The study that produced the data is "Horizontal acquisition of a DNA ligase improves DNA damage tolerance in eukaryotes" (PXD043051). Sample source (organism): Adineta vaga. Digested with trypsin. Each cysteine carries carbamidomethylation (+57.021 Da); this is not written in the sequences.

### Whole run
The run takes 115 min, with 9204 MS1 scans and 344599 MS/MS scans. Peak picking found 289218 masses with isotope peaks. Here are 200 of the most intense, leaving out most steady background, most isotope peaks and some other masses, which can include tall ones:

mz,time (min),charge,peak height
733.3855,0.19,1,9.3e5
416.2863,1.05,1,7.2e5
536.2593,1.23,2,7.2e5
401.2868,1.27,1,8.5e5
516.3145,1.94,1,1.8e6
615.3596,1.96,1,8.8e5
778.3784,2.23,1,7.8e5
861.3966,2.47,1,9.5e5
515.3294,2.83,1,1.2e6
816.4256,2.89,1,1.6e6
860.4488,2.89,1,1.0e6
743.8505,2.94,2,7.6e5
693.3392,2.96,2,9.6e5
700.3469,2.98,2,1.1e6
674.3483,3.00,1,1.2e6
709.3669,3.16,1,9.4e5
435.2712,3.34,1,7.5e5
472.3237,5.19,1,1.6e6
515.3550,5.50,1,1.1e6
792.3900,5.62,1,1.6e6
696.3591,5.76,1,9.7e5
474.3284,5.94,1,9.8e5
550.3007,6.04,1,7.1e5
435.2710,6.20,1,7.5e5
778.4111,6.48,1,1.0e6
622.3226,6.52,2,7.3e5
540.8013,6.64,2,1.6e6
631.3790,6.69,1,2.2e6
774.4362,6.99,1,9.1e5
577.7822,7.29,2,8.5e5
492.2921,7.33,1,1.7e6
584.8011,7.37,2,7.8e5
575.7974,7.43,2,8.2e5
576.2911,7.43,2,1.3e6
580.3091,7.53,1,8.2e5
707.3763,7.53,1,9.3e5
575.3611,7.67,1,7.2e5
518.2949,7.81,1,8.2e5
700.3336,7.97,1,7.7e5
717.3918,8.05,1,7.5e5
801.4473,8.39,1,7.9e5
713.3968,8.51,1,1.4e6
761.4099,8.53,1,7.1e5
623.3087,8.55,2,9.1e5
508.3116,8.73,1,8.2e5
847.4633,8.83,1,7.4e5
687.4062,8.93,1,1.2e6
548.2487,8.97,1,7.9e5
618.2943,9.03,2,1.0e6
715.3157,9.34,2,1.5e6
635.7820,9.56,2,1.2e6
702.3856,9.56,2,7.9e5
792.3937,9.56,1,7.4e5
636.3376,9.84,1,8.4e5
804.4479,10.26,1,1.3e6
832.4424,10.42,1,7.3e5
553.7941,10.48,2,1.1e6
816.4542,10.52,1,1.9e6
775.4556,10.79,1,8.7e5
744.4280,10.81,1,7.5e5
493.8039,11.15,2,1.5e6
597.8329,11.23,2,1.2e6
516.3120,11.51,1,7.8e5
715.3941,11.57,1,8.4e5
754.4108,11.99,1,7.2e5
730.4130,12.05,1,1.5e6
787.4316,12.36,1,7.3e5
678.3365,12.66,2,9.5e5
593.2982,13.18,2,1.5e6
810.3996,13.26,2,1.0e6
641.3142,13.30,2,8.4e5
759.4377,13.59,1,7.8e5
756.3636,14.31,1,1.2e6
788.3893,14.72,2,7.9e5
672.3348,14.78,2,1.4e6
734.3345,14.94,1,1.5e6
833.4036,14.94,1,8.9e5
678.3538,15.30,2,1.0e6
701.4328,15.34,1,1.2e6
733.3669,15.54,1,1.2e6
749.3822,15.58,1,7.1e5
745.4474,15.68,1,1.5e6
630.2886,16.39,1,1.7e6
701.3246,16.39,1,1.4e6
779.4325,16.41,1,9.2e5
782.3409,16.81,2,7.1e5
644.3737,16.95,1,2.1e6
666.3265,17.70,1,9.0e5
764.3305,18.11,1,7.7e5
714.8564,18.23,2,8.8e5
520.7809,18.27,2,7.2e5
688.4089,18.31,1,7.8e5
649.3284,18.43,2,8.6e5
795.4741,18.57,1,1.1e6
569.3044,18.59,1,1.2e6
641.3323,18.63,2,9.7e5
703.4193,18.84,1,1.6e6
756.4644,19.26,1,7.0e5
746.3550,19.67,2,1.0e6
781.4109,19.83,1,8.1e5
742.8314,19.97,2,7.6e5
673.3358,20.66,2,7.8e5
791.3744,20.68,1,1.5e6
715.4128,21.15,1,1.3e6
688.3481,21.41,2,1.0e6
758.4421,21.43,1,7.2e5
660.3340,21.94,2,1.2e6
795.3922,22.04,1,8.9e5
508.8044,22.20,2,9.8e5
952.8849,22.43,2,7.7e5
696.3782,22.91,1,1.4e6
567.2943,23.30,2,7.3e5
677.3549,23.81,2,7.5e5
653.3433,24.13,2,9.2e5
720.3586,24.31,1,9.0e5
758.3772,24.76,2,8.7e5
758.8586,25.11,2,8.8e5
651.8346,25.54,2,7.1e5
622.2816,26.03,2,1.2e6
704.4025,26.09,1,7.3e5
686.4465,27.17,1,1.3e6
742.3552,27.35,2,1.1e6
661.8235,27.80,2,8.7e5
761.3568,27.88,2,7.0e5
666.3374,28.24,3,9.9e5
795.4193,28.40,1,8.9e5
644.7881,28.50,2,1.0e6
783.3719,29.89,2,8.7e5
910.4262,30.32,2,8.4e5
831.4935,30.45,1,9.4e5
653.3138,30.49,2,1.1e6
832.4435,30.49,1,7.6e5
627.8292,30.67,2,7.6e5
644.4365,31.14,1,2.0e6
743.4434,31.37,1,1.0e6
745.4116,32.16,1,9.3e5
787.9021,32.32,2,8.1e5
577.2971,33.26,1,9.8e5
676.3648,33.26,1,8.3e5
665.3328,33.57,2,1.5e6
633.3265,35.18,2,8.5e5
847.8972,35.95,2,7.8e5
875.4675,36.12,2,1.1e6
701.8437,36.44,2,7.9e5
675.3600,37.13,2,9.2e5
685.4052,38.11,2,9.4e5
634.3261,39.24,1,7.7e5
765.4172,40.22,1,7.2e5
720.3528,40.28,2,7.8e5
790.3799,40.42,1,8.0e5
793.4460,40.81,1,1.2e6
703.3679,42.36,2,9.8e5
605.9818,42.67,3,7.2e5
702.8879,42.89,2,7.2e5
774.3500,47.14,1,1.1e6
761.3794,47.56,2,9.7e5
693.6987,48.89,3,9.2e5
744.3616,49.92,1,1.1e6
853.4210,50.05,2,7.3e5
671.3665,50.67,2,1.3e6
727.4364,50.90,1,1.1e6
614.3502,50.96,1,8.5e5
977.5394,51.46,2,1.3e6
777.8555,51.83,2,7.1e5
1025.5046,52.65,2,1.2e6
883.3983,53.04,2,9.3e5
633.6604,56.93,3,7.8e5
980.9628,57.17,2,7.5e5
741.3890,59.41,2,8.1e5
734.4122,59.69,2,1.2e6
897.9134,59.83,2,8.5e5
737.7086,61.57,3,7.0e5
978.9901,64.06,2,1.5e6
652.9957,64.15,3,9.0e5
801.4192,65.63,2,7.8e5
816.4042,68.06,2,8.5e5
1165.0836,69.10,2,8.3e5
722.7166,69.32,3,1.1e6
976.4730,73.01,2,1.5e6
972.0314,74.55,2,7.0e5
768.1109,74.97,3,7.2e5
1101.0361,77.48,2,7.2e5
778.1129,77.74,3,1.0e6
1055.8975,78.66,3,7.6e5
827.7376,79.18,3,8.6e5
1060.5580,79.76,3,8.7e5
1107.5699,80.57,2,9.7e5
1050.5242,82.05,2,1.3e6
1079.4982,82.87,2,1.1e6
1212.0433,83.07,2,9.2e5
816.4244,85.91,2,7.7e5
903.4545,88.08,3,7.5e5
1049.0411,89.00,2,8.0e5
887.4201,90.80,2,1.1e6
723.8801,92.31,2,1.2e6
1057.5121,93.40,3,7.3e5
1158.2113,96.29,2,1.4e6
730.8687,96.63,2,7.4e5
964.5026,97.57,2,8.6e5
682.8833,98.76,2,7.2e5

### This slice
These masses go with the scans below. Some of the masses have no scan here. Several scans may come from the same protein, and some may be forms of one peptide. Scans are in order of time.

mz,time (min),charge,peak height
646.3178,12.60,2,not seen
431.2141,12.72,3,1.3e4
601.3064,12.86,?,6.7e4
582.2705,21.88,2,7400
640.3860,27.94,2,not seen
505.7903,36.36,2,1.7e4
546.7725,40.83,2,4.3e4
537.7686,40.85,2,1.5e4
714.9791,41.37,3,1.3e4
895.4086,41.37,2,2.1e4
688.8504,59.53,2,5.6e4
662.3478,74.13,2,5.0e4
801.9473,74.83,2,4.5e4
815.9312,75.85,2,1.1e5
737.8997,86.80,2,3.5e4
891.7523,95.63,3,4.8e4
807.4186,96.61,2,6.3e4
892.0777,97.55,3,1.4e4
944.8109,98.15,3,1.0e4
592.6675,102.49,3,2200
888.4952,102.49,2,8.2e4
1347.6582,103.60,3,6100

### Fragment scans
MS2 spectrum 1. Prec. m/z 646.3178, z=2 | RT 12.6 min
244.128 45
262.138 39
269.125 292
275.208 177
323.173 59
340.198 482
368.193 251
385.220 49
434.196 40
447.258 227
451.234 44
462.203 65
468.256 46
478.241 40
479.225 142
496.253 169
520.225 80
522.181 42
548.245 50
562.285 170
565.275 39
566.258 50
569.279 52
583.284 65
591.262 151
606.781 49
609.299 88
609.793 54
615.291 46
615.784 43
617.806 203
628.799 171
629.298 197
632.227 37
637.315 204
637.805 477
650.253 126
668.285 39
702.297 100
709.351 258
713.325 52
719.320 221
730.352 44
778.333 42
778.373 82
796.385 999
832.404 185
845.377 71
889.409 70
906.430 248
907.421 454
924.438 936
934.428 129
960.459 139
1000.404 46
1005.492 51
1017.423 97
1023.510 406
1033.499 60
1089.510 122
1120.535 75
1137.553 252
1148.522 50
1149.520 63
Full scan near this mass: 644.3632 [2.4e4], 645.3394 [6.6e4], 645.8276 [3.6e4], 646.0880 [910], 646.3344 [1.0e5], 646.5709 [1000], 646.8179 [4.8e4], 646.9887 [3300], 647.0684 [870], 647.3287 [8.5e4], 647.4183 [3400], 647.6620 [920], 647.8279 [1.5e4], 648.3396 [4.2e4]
Peptide: GPNVQSFDGDKK (0.99)
Peak assignments: y2 at 275.208, y4 at 447.258, y5 at 562.285, y6 at 709.351, y7 at 796.385, y8 at 924.438, y9 at 1023.510, y10 at 1137.553, y10++ at 569.279, y11++ at 617.806, b3 at 269.125, b4 at 368.193, b5 at 496.253, b6 at 583.284, b7 at 730.352, b8 at 845.377, b10 at 1017.423, y7-H2O at 778.373, y8-H2O at 906.430, y8-NH3 at 907.421, y9-H2O at 1005.492, y10-NH3 at 1120.535, y11-NH3++ at 609.299, b5-H2O at 478.241, b5-NH3 at 479.225, b6-H2O at 565.275, b6-NH3 at 566.258, b7-NH3 at 713.325, b10-NH3 at 1000.404, a4 at 340.198, a5 at 468.256, p-H2O++ at 637.315, p-NH3++ at 637.805, internal DK at 244.128
Probably mixed in: TTEQLQAEEDK/2 at m/z 646.31, with y2 at 262.138, y4 at 520.225, y5 at 591.262, y6 at 719.320, y7 at 832.404, y8 at 960.459, y9 at 1089.510

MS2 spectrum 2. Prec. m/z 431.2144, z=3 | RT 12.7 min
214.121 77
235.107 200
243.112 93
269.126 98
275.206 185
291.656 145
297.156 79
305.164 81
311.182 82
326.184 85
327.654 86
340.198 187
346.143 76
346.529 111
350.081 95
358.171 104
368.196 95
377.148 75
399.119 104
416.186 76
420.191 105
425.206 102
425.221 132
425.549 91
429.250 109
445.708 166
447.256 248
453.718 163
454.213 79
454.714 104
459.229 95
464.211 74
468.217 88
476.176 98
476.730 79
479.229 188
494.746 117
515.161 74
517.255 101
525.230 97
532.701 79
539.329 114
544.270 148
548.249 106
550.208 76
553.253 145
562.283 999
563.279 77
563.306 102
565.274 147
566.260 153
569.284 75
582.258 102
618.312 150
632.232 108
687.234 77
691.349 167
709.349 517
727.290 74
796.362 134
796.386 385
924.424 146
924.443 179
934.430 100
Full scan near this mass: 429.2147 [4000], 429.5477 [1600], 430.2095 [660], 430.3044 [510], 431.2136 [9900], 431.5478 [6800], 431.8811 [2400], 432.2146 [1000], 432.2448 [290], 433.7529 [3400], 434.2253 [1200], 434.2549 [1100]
Same neutral mass as scan 1, in a different charge state and at about the same time. Recurring here: scan 1's b4, y2, y4, y5, y6, y7, y8 and y10++.
Peptide: GPNVQSFDGDKK (0.99)
Peak assignments: y2 at 275.206, y4 at 447.256, y5 at 562.283, y6 at 709.349, y7 at 796.386, y8 at 924.443, y10++ at 569.284, b3 at 269.126, b4 at 368.196, y4-H2O at 429.250, y5-H2O at 544.270, y6-H2O at 691.349, y8-H2O++ at 453.718, y8-NH3++ at 454.213, b5-NH3 at 479.229, b6-H2O at 565.274, b6-NH3 at 566.260, a4 at 340.198, p-H2O+++ at 425.206, internal SF at 235.107

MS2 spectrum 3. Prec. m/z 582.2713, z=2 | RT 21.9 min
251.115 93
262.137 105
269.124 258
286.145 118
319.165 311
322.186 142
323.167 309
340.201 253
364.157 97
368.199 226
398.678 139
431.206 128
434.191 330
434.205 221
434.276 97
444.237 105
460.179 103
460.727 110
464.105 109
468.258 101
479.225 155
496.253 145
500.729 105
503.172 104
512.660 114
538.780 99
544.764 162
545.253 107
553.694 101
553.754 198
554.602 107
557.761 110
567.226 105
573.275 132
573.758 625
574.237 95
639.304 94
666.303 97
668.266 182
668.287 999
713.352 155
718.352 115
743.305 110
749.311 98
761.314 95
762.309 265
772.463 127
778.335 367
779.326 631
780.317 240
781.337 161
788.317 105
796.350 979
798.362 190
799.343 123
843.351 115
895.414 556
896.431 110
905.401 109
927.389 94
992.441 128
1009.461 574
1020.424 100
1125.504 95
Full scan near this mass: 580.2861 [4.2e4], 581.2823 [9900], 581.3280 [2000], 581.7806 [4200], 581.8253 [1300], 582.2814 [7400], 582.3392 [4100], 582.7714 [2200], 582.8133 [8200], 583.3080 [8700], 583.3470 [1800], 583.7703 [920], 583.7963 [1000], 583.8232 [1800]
Against scan 1, this peptide measures about 128.09 Da lighter. Shared peaks include scan 1's b3, b4 and b5. Moved by the same mass: scan 1's y4 to 319.165 (y3 here), y5 to 434.191 (y4 here), y7 to 668.287 (y6 here), y8 to 796.350 (y7 here), y9 to 895.414 (y8 here).
Peptide: GPNVQSFDGDK (0.99)
Peak assignments: y2 at 262.137, y3 at 319.165, y4 at 434.191, y6 at 668.287, y7 at 796.350, y7++ at 398.678, y8 at 895.414, y9 at 1009.461, y10++ at 553.754, b3 at 269.124, b4 at 368.199, b5 at 496.253, y7-H2O at 778.335, y7-NH3 at 779.326, y9-NH3 at 992.441, y10-H2O++ at 544.764, y10-NH3++ at 545.253, b3-H2O at 251.115, b5-NH3 at 479.225, a4 at 340.201, a5 at 468.258, p-H2O++ at 573.275, p-NH3++ at 573.758

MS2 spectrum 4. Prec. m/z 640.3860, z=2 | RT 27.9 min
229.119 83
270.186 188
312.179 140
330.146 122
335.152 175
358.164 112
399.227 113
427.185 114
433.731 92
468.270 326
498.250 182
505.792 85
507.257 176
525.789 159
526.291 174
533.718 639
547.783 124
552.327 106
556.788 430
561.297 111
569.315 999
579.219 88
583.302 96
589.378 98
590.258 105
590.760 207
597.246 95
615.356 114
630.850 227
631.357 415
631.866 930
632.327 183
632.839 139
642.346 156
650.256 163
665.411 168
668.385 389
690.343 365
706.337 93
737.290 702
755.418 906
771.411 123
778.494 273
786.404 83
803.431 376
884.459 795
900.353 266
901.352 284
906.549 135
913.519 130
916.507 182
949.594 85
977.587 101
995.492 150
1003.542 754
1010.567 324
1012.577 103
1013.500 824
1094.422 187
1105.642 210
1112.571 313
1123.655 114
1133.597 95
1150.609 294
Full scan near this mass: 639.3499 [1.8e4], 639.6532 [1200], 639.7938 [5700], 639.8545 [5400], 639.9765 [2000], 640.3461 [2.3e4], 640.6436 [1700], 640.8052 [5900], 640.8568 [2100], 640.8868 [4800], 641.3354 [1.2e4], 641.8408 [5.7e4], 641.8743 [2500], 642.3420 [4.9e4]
Peptide: RLPANLIQAQR (0.99)
Peak assignments: y5 at 615.356, y8 at 913.519, y9 at 1010.567, y9++ at 505.792, y10 at 1123.655, b5 at 552.327, b6 at 665.411, b7 at 778.494, b8 at 906.549, b9 at 977.587, b10 at 1105.642, a9 at 949.594, p-NH3++ at 631.866
Probably mixed in: KFSLLEQNATK/2 at m/z 639.86, with y5 at 561.297, y6 at 690.343, y8 at 916.507, y9 at 1003.542, y10 at 1150.609

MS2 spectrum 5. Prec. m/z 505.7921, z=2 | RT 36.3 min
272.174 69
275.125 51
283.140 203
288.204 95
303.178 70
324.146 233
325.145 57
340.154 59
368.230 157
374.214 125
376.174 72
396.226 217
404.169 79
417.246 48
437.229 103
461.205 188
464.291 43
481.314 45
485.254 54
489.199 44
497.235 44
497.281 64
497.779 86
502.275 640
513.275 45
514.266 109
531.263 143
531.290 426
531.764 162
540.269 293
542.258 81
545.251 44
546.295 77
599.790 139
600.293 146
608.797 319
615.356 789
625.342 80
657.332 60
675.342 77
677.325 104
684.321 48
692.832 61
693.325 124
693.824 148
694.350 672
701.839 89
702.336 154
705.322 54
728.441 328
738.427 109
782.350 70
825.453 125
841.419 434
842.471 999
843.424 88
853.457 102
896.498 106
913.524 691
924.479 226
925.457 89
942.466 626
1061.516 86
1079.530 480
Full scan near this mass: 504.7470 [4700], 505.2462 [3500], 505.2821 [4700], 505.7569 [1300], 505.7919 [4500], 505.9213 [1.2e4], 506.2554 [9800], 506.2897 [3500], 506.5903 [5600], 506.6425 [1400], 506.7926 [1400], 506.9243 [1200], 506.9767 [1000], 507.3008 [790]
Against scan 4, the neutral mass is about 269.19 Da lighter. Shared peaks include scan 4's y5 and y8. Moved by the same mass: scan 4's b5 to 283.140 (b3 here), b6 to 396.226 (b4 here).
Peptide: PANLIQAQR (0.99)
Peak assignments: y2 at 303.178, y3 at 374.214, y4 at 502.275, y5 at 615.356, y6 at 728.441, y7 at 842.471, y8 at 913.524, b3 at 283.140, b4 at 396.226, y4-NH3 at 485.254, y7-NH3 at 825.453, y8-NH3 at 896.498, a4 at 368.230, p-NH3++ at 497.281

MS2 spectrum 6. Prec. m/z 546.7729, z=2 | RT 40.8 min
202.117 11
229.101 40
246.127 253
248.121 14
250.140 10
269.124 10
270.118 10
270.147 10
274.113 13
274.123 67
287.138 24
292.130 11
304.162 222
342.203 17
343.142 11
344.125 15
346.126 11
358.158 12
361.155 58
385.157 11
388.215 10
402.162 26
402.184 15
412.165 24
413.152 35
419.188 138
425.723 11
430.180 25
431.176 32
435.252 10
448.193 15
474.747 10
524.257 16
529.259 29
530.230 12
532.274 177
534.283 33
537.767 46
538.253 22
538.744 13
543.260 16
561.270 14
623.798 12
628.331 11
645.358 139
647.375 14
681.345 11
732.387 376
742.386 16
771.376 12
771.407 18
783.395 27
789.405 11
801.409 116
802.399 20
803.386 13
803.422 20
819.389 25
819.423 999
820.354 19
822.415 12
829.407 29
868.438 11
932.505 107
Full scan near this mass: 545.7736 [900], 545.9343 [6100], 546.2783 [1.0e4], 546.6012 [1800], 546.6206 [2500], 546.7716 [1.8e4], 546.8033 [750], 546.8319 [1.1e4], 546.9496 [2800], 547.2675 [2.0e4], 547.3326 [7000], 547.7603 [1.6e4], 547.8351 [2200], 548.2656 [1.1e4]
Peptide: CLSSLIDER (0.99)
Peak assignments: y2 at 304.162, y3 at 419.188, y4 at 532.274, y5 at 645.358, y6 at 732.387, y7 at 819.423, y8 at 932.505, b2 at 274.123, b3 at 361.155, b5 at 561.270, y2-NH3 at 287.138, y3-NH3 at 402.162, y5-NH3 at 628.331, y7-H2O at 801.409, y7-NH3 at 802.399, b3-H2O at 343.142, b4-H2O at 430.180, b5-H2O at 543.260, b7-H2O at 771.376, a2 at 246.127, p-H2O++ at 537.767, internal LID at 342.203

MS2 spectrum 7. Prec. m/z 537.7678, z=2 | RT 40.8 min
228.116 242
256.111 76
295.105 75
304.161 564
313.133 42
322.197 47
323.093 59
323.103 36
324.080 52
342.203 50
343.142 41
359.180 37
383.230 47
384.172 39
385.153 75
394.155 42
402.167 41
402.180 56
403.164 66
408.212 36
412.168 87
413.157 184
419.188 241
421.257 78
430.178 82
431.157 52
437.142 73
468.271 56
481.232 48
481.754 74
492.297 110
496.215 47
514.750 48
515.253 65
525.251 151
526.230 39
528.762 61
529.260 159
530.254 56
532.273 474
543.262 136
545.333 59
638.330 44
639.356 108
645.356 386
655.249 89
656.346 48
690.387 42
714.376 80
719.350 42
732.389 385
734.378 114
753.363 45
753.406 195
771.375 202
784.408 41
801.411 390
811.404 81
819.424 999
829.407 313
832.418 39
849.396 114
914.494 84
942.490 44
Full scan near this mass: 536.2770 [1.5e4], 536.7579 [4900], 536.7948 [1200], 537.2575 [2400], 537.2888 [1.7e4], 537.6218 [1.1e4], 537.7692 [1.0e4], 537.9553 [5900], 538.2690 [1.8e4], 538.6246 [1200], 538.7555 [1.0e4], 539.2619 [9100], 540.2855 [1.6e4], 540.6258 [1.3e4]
Peptide: CLS[-18.0106]SLIDER (0.45)
Peak assignments: y2 at 304.161, y3 at 419.188, y4 at 532.273, y5 at 645.356, y6 at 732.389, y7 at 801.411, y8 at 914.494, b3 at 343.142, b4 at 430.178, b5 at 543.262, b6 at 656.346, b7 at 771.375, y3-NH3 at 402.167, y4-NH3 at 515.253, y6-H2O at 714.376, b2-H2O at 256.111, b4-H2O at 412.168, b5-H2O at 525.251, b6-H2O at 638.330, b7-H2O at 753.363, a4 at 402.180, p-H2O++ at 528.762, p-NH3++ at 529.260, internal LID at 342.203, internal LS[-18.0106]SL at 383.230

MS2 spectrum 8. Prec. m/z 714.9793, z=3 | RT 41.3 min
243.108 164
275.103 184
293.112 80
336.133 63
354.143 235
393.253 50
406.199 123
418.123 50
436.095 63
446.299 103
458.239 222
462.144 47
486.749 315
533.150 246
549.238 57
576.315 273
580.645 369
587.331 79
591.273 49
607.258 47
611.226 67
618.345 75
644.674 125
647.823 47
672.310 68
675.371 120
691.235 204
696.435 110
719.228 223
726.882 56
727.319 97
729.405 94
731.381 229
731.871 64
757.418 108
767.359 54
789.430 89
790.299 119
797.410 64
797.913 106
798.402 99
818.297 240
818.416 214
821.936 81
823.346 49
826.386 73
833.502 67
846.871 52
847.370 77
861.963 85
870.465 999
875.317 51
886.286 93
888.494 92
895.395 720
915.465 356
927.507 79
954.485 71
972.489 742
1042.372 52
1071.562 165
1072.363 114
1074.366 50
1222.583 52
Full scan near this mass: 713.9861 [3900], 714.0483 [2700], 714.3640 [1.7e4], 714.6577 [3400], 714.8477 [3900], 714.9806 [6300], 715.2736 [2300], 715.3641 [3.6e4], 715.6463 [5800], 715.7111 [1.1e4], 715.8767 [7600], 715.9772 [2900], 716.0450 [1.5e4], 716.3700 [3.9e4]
Peptide: AD[-18.0106]GQPCCDWVGPSGSGHFVK (0.85)
Peak assignments: y3 at 393.253, y5 at 587.331, y7 at 731.381, y8 at 818.416, y9 at 915.465, y9++ at 458.239, y10 at 972.489, y10++ at 486.749, y11 at 1071.562, y15++ at 846.871, y16++ at 895.395, b4 at 354.143, b6 at 611.226, b8 at 886.286, b9 at 1072.363, y10-H2O at 954.485, b4-H2O at 336.133, internal PCC at 418.123, internal CCD at 436.095, internal CDW at 462.144, internal PCCD at 533.150, internal PCCDW at 719.228, internal PCCDWV at 818.297, y15++ M+1 at 847.370

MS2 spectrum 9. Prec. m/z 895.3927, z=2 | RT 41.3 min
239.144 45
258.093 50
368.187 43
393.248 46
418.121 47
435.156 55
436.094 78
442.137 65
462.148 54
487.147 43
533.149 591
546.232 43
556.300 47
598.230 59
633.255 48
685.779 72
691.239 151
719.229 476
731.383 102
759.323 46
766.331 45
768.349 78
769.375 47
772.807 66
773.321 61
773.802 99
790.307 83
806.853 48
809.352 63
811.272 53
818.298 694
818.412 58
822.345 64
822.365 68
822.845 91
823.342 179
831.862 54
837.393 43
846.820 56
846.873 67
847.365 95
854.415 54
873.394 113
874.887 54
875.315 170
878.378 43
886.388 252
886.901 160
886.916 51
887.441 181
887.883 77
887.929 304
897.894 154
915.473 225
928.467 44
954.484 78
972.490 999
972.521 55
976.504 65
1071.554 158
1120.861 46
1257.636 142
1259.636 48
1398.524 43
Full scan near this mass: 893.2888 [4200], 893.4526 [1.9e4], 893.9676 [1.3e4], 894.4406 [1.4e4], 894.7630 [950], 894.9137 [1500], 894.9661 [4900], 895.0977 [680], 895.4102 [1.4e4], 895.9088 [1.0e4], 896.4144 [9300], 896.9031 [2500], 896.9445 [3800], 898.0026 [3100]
Against scan 8, the neutral mass is about 353.15 Da lighter. The two peak together, so the shorter may have broken off the longer in the ion source. Shared peaks include scan 8's y3, y7, y8, y9, y10, y11 and y15++. Shifted by that mass: that scan's b8 to 533.149 (b4 here), b9 to 719.229 (b5 here).
Peptide: PCCDWVGPSGSGHFVK (0.99)
Peak assignments: y3 at 393.248, y7 at 731.383, y8 at 818.412, y9 at 915.473, y10 at 972.490, y11 at 1071.554, y12 at 1257.636, y15++ at 846.873, b2 at 258.093, b3 at 418.121, b4 at 533.149, b5 at 719.229, b6 at 818.298, b7 at 875.315, b14++ at 772.807, b15++ at 822.345, y10-H2O at 954.484, a6 at 790.307, p-H2O++ at 886.388, internal CCD at 436.094, internal CDW at 462.148, b15++ M+1 at 822.845, b15++ M+2 at 823.342

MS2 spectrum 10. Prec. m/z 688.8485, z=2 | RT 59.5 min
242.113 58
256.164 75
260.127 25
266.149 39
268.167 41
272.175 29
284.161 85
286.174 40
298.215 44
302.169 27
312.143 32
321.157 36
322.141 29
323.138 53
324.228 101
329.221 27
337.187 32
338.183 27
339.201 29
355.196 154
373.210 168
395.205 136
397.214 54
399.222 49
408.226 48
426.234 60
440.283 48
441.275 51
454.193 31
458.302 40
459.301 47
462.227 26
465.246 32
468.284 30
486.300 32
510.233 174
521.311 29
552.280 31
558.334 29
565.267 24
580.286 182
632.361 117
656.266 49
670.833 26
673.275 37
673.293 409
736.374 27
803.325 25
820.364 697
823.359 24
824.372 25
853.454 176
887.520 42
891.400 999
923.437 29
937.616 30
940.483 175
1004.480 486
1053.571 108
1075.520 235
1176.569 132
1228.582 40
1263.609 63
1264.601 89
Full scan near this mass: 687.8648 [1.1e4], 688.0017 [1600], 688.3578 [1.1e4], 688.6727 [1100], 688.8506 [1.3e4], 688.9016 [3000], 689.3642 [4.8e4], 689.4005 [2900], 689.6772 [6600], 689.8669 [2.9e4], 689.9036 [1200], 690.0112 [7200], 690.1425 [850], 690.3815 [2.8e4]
Peptide: LSTALAFYDGYR (0.99)
Peak assignments: y2 at 338.183, y3 at 395.205, y4 at 510.233, y5 at 673.293, y6 at 820.364, y7 at 891.400, y8 at 1004.480, y9 at 1075.520, y10 at 1176.569, y11 at 1263.609, b3 at 302.169, b4 at 373.210, b5 at 486.300, y2-NH3 at 321.157, y5-NH3 at 656.266, y6-NH3 at 803.325, y10-NH3++ at 580.286, b3-H2O at 284.161, b4-H2O at 355.196, b5-H2O at 468.284, a5 at 458.302, internal STA-H2O at 242.113, internal ALA at 256.164, internal STA at 260.127, y11 M+1 at 1264.601

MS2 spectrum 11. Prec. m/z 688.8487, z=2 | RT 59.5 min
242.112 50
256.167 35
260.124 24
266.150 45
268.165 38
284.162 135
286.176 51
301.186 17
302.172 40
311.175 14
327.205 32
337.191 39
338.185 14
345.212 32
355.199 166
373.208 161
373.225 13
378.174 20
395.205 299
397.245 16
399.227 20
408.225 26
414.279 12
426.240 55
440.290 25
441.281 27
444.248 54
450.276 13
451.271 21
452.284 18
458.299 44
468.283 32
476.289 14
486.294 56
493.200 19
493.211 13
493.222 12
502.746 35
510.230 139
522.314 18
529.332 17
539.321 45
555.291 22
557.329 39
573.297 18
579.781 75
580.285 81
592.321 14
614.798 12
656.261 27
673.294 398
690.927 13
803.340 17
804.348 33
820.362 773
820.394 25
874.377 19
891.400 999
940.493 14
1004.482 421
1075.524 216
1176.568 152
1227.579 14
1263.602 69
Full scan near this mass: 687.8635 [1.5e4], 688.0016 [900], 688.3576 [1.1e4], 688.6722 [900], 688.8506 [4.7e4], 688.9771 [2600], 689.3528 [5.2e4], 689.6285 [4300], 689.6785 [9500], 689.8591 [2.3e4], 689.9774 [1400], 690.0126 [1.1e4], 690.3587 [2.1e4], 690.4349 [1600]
Same precursor as scan 10 and at about the same time. Shared peaks include that scan's y4, y5, y6, y7, y8, y9, y10 and y11.
Peptide: LSTALAFYDGYR (0.99)
Peak assignments: y2 at 338.185, y3 at 395.205, y4 at 510.230, y5 at 673.294, y6 at 820.362, y7 at 891.400, y8 at 1004.482, y8++ at 502.746, y9 at 1075.524, y10 at 1176.568, y11 at 1263.602, b3 at 302.172, b4 at 373.208, b5 at 486.294, b6 at 557.329, y3-NH3 at 378.174, y4-NH3 at 493.200, y5-NH3 at 656.261, y6-NH3 at 803.340, y7-NH3 at 874.377, y10-H2O++ at 579.781, b3-H2O at 284.162, b4-H2O at 355.199, b5-H2O at 468.283, b6-H2O at 539.321, a4 at 345.212, a5 at 458.299, a6 at 529.332, internal STA-H2O at 242.112, internal ALA at 256.167, internal STA at 260.124, internal TAL-H2O at 268.165, internal TAL at 286.176, y10-H2O++ M+1 at 580.285

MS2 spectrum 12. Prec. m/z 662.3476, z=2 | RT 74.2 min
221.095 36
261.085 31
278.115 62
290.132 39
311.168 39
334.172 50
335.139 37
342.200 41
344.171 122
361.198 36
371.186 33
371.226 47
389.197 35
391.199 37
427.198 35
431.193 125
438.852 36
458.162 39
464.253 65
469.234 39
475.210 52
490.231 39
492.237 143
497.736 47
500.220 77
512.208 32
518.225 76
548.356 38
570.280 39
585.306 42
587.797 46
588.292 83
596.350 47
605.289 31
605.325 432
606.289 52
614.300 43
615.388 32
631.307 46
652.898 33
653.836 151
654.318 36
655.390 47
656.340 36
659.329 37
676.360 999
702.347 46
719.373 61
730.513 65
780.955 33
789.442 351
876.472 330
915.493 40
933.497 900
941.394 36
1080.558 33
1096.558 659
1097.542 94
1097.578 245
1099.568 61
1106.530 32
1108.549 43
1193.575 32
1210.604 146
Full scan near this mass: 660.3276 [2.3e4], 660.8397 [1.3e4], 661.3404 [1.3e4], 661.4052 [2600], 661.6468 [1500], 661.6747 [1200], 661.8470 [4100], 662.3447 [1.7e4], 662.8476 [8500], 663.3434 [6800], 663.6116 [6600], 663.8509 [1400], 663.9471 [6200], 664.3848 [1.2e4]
Peptide: LNYGSIALMWR (0.99)
Peak assignments: y2 at 361.198, y3 at 492.237, y4 at 605.325, y5 at 676.360, y6 at 789.442, y7 at 876.472, y8 at 933.497, y9 at 1096.558, y10 at 1210.604, b3 at 391.199, b7 at 719.373, y2-NH3 at 344.171, y3-NH3 at 475.210, y4-NH3 at 588.292, y5-NH3 at 659.329, y8-H2O at 915.493, y10-NH3 at 1193.575, b4-NH3 at 431.193, b5-NH3 at 518.225, b6-NH3 at 631.307, b7-NH3 at 702.347, p-NH3++ at 653.836, internal NY at 278.115

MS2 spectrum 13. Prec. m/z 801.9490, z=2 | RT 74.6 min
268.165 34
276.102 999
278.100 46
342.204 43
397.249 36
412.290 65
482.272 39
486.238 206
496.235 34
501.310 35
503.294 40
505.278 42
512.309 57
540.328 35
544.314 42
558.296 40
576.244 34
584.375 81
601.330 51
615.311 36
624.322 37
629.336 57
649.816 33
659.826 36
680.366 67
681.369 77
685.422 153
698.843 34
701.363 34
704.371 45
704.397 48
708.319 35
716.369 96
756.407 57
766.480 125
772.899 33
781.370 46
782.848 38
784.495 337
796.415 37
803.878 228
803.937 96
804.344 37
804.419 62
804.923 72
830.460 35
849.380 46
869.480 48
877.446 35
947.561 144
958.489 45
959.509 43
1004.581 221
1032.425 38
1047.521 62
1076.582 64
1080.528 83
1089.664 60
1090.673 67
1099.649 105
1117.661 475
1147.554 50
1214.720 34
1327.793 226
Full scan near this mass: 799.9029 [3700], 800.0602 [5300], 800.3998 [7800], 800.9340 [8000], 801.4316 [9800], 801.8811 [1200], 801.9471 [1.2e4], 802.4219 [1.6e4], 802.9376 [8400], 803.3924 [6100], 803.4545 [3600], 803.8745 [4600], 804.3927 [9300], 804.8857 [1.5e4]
Peptide: KVIATATVYGIPIPC (0.99)
Peak assignments: y2 at 276.102, y4 at 486.238, b4 at 412.290, b6 at 584.375, b7 at 685.422, b8 at 784.495, b9 at 947.561, b10 at 1004.581, b11 at 1117.661, b12 at 1214.720, b13 at 1327.793, b8-H2O at 766.480, b11-H2O at 1099.649, a11 at 1089.664, internal GIP at 268.165, a11 M+1 at 1090.673

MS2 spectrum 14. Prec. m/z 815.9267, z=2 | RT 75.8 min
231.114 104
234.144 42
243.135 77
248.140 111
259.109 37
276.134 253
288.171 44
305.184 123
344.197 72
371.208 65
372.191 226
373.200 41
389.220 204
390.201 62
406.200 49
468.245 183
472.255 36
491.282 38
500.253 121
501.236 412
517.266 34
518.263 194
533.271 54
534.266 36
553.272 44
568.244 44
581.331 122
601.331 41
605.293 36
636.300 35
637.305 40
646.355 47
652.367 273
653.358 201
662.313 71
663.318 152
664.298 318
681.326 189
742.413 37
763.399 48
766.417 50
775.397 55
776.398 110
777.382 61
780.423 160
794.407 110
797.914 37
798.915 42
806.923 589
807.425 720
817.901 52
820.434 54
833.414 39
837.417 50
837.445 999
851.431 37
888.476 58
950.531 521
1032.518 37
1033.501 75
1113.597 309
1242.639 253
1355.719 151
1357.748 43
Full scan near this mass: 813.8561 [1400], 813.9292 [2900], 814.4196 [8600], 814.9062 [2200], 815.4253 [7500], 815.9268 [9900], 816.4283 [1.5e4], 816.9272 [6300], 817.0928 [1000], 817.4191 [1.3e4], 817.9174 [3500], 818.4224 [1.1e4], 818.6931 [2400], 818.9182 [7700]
Peptide: QFIEYLGQALYASK (0.99)
Peak assignments: y2 at 234.144, y3 at 305.184, y4 at 468.245, y5 at 581.331, y6 at 652.367, y7 at 780.423, y8 at 837.445, y9 at 950.531, y10 at 1113.597, y11 at 1242.639, y12 at 1355.719, b2 at 276.134, b3 at 389.220, b4 at 518.263, b5 at 681.326, b6 at 794.407, b7 at 851.431, y7-NH3 at 763.399, b2-NH3 at 259.109, b3-H2O at 371.208, b3-NH3 at 372.191, b4-H2O at 500.253, b4-NH3 at 501.236, b5-H2O at 663.318, b5-NH3 at 664.298, b6-H2O at 776.398, b6-NH3 at 777.382, b7-H2O at 833.414, b9-H2O at 1032.518, b9-NH3 at 1033.501, a2 at 248.140, a6 at 766.417, p-H2O++ at 806.923, p-NH3++ at 807.425, internal IE at 243.135, internal FIE at 390.201, internal IEY at 406.200

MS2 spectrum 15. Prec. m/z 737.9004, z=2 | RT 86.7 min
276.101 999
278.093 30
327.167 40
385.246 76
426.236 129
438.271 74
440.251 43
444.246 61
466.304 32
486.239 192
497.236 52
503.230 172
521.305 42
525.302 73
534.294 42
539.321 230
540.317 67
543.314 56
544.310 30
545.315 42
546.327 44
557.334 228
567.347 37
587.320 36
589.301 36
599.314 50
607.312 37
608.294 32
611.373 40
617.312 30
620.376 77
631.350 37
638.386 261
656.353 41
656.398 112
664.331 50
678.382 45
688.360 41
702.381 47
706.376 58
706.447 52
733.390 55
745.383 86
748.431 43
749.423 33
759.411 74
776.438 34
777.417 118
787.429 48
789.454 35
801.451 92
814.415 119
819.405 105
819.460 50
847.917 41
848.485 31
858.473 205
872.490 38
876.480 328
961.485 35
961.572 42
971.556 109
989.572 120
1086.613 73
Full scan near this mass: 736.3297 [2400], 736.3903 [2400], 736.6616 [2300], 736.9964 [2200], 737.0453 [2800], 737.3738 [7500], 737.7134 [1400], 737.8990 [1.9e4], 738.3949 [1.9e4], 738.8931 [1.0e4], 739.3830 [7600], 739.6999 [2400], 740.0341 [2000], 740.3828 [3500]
Relative to scan 13, the neutral mass is about 128.10 Da lighter. The peaks in common include that scan's y2 and y4. Moved by the same mass: scan 13's b7 to 557.334 (b6 here), b8 to 656.398 (b7 here), b9 to 819.460 (b8 here), b10 to 876.480 (b9 here), b11 to 989.572 (b10 here).
Peptide: VIATATVYGIPIPC (0.99)
Peak assignments: y2 at 276.101, y4 at 486.239, y5 at 599.314, y6 at 656.353, y7 at 819.405, b4 at 385.246, b6 at 557.334, b7 at 656.398, b8 at 819.460, b9 at 876.480, b10 at 989.572, b11 at 1086.613, b5-H2O at 438.271, b6-H2O at 539.321, b7-H2O at 638.386, b8-H2O at 801.451, b9-H2O at 858.473, b10-H2O at 971.556, a9 at 848.485, a10 at 961.572

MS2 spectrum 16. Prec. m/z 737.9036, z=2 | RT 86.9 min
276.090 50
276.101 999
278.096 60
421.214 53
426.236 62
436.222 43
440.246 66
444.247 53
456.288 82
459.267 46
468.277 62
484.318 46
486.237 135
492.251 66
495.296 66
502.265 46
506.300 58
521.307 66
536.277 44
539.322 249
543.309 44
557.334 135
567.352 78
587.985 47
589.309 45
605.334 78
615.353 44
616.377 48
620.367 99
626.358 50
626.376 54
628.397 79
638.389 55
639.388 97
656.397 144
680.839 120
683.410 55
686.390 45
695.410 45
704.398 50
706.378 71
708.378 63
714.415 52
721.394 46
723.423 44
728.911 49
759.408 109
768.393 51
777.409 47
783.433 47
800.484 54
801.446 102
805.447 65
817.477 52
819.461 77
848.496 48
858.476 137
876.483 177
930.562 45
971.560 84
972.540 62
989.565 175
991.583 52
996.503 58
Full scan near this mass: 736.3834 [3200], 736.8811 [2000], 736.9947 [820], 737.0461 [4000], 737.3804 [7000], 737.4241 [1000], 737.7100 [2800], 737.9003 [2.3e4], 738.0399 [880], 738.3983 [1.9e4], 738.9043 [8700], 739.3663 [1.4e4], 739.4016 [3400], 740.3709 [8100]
Same precursor as scan 15 and at about the same time. The peaks in common include that scan's b6, b7, b8, b9, b10, y2 and y4.
Peptide: VIATATVYGIPIPC (0.99)
Peak assignments: y2 at 276.101, y4 at 486.237, b6 at 557.334, b7 at 656.397, b8 at 819.461, b9 at 876.483, b10 at 989.565, b6-H2O at 539.322, b7-H2O at 638.389, b8-H2O at 801.446, b9-H2O at 858.476, b10-H2O at 971.560

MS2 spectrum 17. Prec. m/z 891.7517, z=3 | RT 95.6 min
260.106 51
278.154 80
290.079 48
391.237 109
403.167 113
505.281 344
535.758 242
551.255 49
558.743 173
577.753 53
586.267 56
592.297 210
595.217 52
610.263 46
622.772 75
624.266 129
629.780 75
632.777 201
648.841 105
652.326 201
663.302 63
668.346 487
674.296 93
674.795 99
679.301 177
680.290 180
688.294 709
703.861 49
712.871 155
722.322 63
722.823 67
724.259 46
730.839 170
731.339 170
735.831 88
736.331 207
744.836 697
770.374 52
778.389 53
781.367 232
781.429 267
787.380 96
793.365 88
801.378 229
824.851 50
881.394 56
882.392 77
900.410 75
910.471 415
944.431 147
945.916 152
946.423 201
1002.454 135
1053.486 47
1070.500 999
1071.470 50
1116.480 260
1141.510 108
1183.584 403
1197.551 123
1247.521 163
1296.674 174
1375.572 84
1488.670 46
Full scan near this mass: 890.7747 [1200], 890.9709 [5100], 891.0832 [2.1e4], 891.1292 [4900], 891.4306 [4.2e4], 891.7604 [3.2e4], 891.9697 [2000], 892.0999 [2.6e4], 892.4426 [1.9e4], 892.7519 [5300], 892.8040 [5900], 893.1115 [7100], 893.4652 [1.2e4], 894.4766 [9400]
Peptide: MVHNGIEYGDMQLICEVYNIM[+15.9949]K (0.90)
Peak assignments: b6 at 652.326, b7 at 781.367, b8 at 944.431, b10 at 1116.480, b10++ at 558.743, b11 at 1247.521, b11++ at 624.266, b12 at 1375.572, b12++ at 688.294, b13 at 1488.670, b13++ at 744.836, b14++ at 801.378, b15++ at 881.394, b16++ at 945.916, y12-H2O++ at 770.374, y16-H2O++ at 1002.454, b13-H2O++ at 735.831, internal ICE at 403.167, b16++ M+1 at 946.423

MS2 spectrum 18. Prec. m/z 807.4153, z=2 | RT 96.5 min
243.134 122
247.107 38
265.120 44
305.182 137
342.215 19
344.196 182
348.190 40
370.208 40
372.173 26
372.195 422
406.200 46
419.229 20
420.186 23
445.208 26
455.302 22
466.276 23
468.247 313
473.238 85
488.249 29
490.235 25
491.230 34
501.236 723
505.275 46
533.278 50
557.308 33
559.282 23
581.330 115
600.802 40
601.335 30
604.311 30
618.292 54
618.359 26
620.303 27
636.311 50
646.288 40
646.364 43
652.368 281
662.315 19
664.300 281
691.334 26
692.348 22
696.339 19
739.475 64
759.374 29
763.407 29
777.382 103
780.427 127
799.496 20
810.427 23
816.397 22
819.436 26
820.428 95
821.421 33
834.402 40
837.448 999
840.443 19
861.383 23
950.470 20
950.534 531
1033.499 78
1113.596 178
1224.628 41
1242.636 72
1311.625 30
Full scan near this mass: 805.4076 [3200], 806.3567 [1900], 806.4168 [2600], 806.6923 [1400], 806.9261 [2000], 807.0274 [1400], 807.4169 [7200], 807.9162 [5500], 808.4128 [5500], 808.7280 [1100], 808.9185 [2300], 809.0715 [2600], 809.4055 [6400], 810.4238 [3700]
Against scan 14, this peptide measures about 17.02 Da lighter. The peaks in common include scan 14's y4, y5, y6, y7, y8, y9, y10 and y11. Shifted by that mass: that scan's b3 to 372.195, b4 to 501.236, b5 to 664.300, b6 to 777.382, b7 to 834.402.
Peptide: [-17.0265]-QFIEYLGQALYASK (0.99)
Peak assignments: y3 at 305.182, y4 at 468.247, y5 at 581.330, y6 at 652.368, y7 at 780.427, y8 at 837.448, y8++ at 419.229, y9 at 950.534, y10 at 1113.596, y10++ at 557.308, y11 at 1242.636, b3 at 372.195, b4 at 501.236, b5 at 664.300, b6 at 777.382, b7 at 834.402, b9 at 1033.499, y7-NH3 at 763.407, y8-H2O at 819.436, y8-NH3 at 820.428, y11-H2O at 1224.628, b5-H2O at 646.288, b6-H2O at 759.374, b7-H2O at 816.397, a3 at 344.196, a4 at 473.238, internal IE at 243.134, internal ALY at 348.190, internal LGQA at 370.208, internal IEY at 406.200

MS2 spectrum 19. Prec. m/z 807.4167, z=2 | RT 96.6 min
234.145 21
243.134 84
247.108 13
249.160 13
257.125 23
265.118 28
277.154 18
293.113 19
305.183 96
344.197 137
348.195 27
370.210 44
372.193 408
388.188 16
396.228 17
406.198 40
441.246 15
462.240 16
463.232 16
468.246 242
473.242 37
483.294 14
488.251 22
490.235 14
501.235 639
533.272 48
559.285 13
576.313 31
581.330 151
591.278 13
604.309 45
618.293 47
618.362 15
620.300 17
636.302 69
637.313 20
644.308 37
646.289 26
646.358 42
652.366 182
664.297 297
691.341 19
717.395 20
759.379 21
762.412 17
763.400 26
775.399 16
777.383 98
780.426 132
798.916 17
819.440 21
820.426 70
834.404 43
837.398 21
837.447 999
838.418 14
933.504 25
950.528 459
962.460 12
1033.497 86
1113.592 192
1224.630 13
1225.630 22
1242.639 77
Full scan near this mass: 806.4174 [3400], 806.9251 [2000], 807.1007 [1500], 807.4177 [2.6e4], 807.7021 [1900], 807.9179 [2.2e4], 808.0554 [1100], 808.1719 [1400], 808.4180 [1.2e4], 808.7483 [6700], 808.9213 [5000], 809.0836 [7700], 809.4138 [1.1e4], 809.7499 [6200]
Same precursor as scan 18 and at about the same time. Recurring here: that scan's y4, y5, y6, y7, y8, y9, y10 and y11.
Peptide: [-17.0265]-QFIEYLGQALYASK (0.99)
Peak assignments: y2 at 234.145, y3 at 305.183, y4 at 468.246, y5 at 581.330, y6 at 652.366, y7 at 780.426, y8 at 837.447, y9 at 950.528, y10 at 1113.592, y11 at 1242.639, b3 at 372.193, b4 at 501.235, b5 at 664.297, b6 at 777.383, b7 at 834.404, b8 at 962.460, b9 at 1033.497, y7-H2O at 762.412, y7-NH3 at 763.400, y8-H2O at 819.440, y8-NH3 at 820.426, y9-NH3 at 933.504, y11-H2O at 1224.630, b5-H2O at 646.289, b6-H2O at 759.379, a3 at 344.197, a4 at 473.242, a5 at 636.302, internal IE at 243.134, internal YL-CO at 249.160, internal GQA at 257.125, internal EY-CO at 265.118, internal YL at 277.154, internal EY at 293.113, internal LGQA at 370.210, internal IEY-H2O at 388.188, internal IEY at 406.198

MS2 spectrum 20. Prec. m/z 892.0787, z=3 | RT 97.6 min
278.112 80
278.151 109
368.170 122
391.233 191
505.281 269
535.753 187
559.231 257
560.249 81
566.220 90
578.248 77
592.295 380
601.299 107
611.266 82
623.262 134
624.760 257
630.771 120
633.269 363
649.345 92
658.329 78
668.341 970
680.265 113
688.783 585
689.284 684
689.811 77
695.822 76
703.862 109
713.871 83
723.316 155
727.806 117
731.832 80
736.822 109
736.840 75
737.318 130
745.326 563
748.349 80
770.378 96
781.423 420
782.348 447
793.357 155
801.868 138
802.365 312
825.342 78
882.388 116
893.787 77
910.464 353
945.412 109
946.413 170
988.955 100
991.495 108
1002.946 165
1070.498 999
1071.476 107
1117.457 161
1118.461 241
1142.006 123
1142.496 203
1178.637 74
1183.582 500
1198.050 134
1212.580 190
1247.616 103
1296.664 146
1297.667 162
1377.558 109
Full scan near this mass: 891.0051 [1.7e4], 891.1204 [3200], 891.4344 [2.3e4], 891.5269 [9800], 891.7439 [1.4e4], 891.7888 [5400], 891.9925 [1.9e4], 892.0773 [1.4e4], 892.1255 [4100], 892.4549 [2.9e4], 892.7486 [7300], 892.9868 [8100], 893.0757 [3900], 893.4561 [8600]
Peptide: MVHN[+0.9840]GIEYGDM[+15.9949]QLICEVYNIMK (0.45); or MVHN[+0.9840]GIEYGDMQLICEVYNIM[+15.9949]K (0.20)
The fragments leave the site open.
Peak assignments (best match): y2 at 278.151, y3 at 391.233, y4 at 505.281, y5 at 668.341, b3 at 368.170, b7 at 782.348, b8 at 945.412, b10 at 1117.457, b10++ at 559.231, b19++ at 1142.496, y12-H2O++ at 770.378, y16-NH3++ at 1002.946

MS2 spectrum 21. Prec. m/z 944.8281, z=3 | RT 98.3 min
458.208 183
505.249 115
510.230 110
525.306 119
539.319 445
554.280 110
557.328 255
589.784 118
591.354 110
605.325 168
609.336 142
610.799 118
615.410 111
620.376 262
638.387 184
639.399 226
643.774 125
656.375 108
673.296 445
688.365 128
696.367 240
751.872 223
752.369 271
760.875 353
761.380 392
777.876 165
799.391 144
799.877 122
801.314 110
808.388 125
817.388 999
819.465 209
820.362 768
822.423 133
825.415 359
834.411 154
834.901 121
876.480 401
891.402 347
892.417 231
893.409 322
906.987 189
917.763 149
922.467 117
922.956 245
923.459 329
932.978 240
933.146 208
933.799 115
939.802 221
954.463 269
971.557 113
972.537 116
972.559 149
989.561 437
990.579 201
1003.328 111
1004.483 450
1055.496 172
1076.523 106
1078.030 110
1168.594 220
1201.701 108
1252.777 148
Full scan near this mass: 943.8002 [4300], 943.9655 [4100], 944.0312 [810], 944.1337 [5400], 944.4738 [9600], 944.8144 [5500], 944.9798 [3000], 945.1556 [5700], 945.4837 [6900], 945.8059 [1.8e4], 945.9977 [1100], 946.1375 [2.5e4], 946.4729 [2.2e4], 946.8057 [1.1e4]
Relative to scan 16, this peptide measures about 1357.67 Da heavier. The peaks in common include scan 16's b6, b8, b9 and b10.
Peptide: VIATATVYGIPIPCLSTALAFYDGYR (0.90)
Peak assignments: y4 at 510.230, y5 at 673.296, y6 at 820.362, y7 at 891.402, y8 at 1004.483, y14++ at 817.388, y16++ at 922.467, b6 at 557.328, b8 at 819.465, b9 at 876.480, b10 at 989.561, y14-H2O++ at 808.388, b6-H2O at 539.319, b7-H2O at 638.387, b10-H2O at 971.557, internal PCLS at 458.208

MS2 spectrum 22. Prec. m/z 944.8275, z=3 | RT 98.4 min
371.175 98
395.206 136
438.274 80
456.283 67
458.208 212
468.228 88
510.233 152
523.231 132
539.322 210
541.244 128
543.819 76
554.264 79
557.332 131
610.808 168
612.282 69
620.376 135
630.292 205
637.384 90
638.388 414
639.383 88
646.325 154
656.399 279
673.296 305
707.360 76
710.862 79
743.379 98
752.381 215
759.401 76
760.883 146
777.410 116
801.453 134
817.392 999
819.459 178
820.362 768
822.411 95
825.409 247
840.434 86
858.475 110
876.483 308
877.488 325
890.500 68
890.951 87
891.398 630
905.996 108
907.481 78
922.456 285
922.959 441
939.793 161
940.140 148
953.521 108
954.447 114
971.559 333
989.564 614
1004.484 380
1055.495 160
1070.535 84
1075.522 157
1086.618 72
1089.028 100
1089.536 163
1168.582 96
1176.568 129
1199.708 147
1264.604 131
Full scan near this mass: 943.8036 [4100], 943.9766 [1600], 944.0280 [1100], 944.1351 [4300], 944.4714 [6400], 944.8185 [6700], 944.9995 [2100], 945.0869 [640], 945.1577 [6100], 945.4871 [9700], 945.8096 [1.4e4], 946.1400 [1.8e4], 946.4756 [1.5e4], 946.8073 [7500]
Same precursor as scan 21 and at about the same time. Shared peaks include that scan's b10, y4, y5, y6, y7, y8, y14++ and y16++.
Peptide: VIATATVYGIPIPCLSTALAFYDGYR (0.99)
Peak assignments: y3 at 395.206, y4 at 510.233, y5 at 673.296, y6 at 820.362, y7 at 891.398, y8 at 1004.484, y9 at 1075.522, y10 at 1176.568, y14++ at 817.392, y16++ at 922.456, y19++ at 1089.028, b5 at 456.283, b6 at 557.332, b7 at 656.399, b8 at 819.459, b9 at 876.483, b10 at 989.564, b11 at 1086.618, b12 at 1199.708, b5-H2O at 438.274, b6-H2O at 539.322, b7-H2O at 638.388, b8-H2O at 801.453, b9-H2O at 858.475, b10-H2O at 971.559, internal IPC at 371.175, internal PCLS at 458.208, internal PIPC at 468.228, internal PCLSTA at 630.292, b9 M+1 at 877.488, y16++ M+1 at 922.959, y19++ M+1 at 1089.536

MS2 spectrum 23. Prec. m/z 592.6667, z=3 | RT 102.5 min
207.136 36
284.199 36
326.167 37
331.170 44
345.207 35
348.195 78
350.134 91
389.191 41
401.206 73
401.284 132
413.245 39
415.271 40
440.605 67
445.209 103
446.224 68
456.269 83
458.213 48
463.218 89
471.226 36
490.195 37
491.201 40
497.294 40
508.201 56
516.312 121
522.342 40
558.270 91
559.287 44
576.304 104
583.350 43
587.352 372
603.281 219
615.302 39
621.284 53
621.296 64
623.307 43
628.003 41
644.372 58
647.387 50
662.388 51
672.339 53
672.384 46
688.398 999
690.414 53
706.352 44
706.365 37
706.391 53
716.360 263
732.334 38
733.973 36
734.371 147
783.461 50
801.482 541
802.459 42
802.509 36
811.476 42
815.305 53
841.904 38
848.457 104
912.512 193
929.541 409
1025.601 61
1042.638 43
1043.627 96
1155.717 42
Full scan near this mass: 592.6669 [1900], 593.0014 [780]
Peptide: GTLDSFLIQITADILR (0.99)
Peak assignments: y3 at 401.284, y4 at 516.312, y5 at 587.352, y6 at 688.398, y7 at 801.482, y8 at 929.541, y9 at 1042.638, y10 at 1155.717, b6 at 621.284, b7 at 734.371, y7-H2O at 783.461, y8-NH3 at 912.512, y8-H2O++ at 456.269, y9-NH3 at 1025.601, b6-H2O at 603.281, b7-H2O at 716.360, internal DSF at 350.134, internal LDSF at 463.218

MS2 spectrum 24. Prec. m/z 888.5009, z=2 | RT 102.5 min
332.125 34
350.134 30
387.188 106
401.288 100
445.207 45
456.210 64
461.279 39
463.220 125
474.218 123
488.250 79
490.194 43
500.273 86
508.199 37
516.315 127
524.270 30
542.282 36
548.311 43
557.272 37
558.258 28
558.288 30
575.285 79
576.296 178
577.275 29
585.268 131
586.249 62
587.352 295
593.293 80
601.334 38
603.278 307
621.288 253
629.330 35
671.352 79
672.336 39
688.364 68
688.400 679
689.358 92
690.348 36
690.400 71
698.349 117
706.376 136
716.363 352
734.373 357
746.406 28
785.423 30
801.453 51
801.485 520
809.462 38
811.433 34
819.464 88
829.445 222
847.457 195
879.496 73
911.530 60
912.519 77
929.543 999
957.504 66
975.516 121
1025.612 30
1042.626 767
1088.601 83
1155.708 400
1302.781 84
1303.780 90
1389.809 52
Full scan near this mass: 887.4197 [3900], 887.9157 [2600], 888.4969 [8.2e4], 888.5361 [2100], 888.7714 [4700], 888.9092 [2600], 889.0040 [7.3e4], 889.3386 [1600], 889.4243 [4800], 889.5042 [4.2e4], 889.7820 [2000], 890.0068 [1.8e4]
The same neutral mass as scan 23, in a different charge state and at about the same time. Recurring here: scan 23's y3, y4, y5, y6, y7, y8, y9 and y10.
Peptide: GTLDSFLIQITADILR (0.99)
Peak assignments: y3 at 401.288, y4 at 516.315, y5 at 587.352, y6 at 688.400, y7 at 801.485, y8 at 929.543, y9 at 1042.626, y10 at 1155.708, y11 at 1302.781, y12 at 1389.809, y14++ at 809.462, b4 at 387.188, b5 at 474.218, b6 at 621.288, b7 at 734.373, b8 at 847.457, b9 at 975.516, b10 at 1088.601, y8-H2O at 911.530, y8-NH3 at 912.519, b5-H2O at 456.210, b6-H2O at 603.278, b7-H2O at 716.363, b8-H2O at 829.445, b9-H2O at 957.504, a6 at 593.293, a7 at 706.376, a8 at 819.464, p-H2O++ at 879.496, internal DSF-H2O at 332.125, internal DSF at 350.134, internal SFLI at 461.279, internal LDSF at 463.220, y11 M+1 at 1303.780

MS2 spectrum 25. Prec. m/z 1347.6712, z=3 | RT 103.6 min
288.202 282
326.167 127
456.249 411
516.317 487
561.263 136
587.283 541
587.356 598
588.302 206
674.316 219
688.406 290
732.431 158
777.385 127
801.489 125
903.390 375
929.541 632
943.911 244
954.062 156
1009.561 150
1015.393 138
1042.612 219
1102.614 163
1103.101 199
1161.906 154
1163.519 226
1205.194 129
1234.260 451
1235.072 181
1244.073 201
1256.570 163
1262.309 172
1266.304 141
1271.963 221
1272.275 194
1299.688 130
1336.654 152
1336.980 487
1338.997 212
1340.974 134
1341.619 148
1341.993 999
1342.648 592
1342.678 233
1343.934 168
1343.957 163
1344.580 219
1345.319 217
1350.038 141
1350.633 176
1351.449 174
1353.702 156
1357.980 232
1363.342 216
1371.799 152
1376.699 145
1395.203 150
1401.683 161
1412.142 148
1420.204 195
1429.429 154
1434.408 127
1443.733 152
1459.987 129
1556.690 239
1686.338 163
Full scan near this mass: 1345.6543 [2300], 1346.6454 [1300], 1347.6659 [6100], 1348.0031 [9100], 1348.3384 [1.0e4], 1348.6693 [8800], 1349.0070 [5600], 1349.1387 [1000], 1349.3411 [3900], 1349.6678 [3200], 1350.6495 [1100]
Compared with scan 24, this peptide measures about 2265.00 Da heavier. Recurring here: scan 24's y4, y5, y6, y7, y8 and y9.
Peptide: DILKMSNDEIADTFDEWNKGTLDSFLIQITADILR (0.90)
Peak assignments: y2 at 288.202, y4 at 516.317, y5 at 587.356, y6 at 688.406, y7 at 801.489, y8 at 929.541, y9 at 1042.612, y18++ at 1009.561, y19++ at 1102.614, y12-H2O at 1371.799, p-NH3+++ at 1341.993

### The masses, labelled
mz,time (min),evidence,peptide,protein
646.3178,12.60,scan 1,GPNVQSFDGDKK,"6-phosphogluconate dehydrogenase, decarboxylating (A0A814J694)"
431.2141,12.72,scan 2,GPNVQSFDGDKK,"6-phosphogluconate dehydrogenase, decarboxylating (A0A814J694)"
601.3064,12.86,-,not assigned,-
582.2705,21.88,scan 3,GPNVQSFDGDK,"6-phosphogluconate dehydrogenase, decarboxylating (A0A814J694)"
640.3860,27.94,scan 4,RLPANLIQAQR,"6-phosphogluconate dehydrogenase, decarboxylating (A0A814J694)"
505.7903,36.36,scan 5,PANLIQAQR,"6-phosphogluconate dehydrogenase, decarboxylating (A0A814J694)"
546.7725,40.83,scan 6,CLSSLIDER,"6-phosphogluconate dehydrogenase, decarboxylating (A0A814J694)"
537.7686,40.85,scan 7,CLS[-18.0106]SLIDER (only a guess),"6-phosphogluconate dehydrogenase, decarboxylating (A0A814J694), if the peptide is right"
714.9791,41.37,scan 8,AD[-18.0106]GQPCCDWVGPSGSGHFVK,"6-phosphogluconate dehydrogenase, decarboxylating (A0A814J694)"
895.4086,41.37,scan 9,PCCDWVGPSGSGHFVK,"6-phosphogluconate dehydrogenase, decarboxylating (A0A814J694)"
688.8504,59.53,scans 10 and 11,LSTALAFYDGYR,"6-phosphogluconate dehydrogenase, decarboxylating (A0A814J694)"
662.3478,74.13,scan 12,LNYGSIALMWR,"6-phosphogluconate dehydrogenase, decarboxylating (A0A814J694)"
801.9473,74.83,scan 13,KVIATATVYGIPIPC,"6-phosphogluconate dehydrogenase, decarboxylating (A0A814J694)"
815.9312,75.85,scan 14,QFIEYLGQALYASK,"6-phosphogluconate dehydrogenase, decarboxylating (A0A814J694)"
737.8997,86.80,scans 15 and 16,VIATATVYGIPIPC,"6-phosphogluconate dehydrogenase, decarboxylating (A0A814J694)"
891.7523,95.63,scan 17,MVHNGIEYGDMQLICEVYNIM[+15.9949]K,"6-phosphogluconate dehydrogenase, decarboxylating (A0A814J694)"
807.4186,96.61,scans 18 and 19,[-17.0265]-QFIEYLGQALYASK,"6-phosphogluconate dehydrogenase, decarboxylating (A0A814J694)"
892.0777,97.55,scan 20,MVHN[+0.9840]GIEYGDM[+15.9949]QLICEVYNIMK (only a guess),"6-phosphogluconate dehydrogenase, decarboxylating (A0A814J694), if the peptide is right"
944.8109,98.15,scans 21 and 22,VIATATVYGIPIPCLSTALAFYDGYR,"6-phosphogluconate dehydrogenase, decarboxylating (A0A814J694)"
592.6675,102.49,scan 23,GTLDSFLIQITADILR,"6-phosphogluconate dehydrogenase, decarboxylating (A0A814J694)"
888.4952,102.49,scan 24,GTLDSFLIQITADILR,"6-phosphogluconate dehydrogenase, decarboxylating (A0A814J694)"
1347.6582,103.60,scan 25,DILKMSNDEIADTFDEWNKGTLDSFLIQITADILR,"6-phosphogluconate dehydrogenase, decarboxylating (A0A814J694)"

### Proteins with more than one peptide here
- Scans 1, 2, 3, 4, 5, 6, 8, 9, 10, 11, 12, 13, 14, 15, 16, 17, 18, 19, 21, 22, 23, 24 and 25: 16 peptides of 6-phosphogluconate dehydrogenase, decarboxylating (EDS130_LOCUS16559, A0A814J694, Adineta ricciae). These scans cover residues 278-354, 401-409, 418-443, 465-475, 520-546 and 549-559 of its 595 residues. Scans 7 and 20 may belong here too.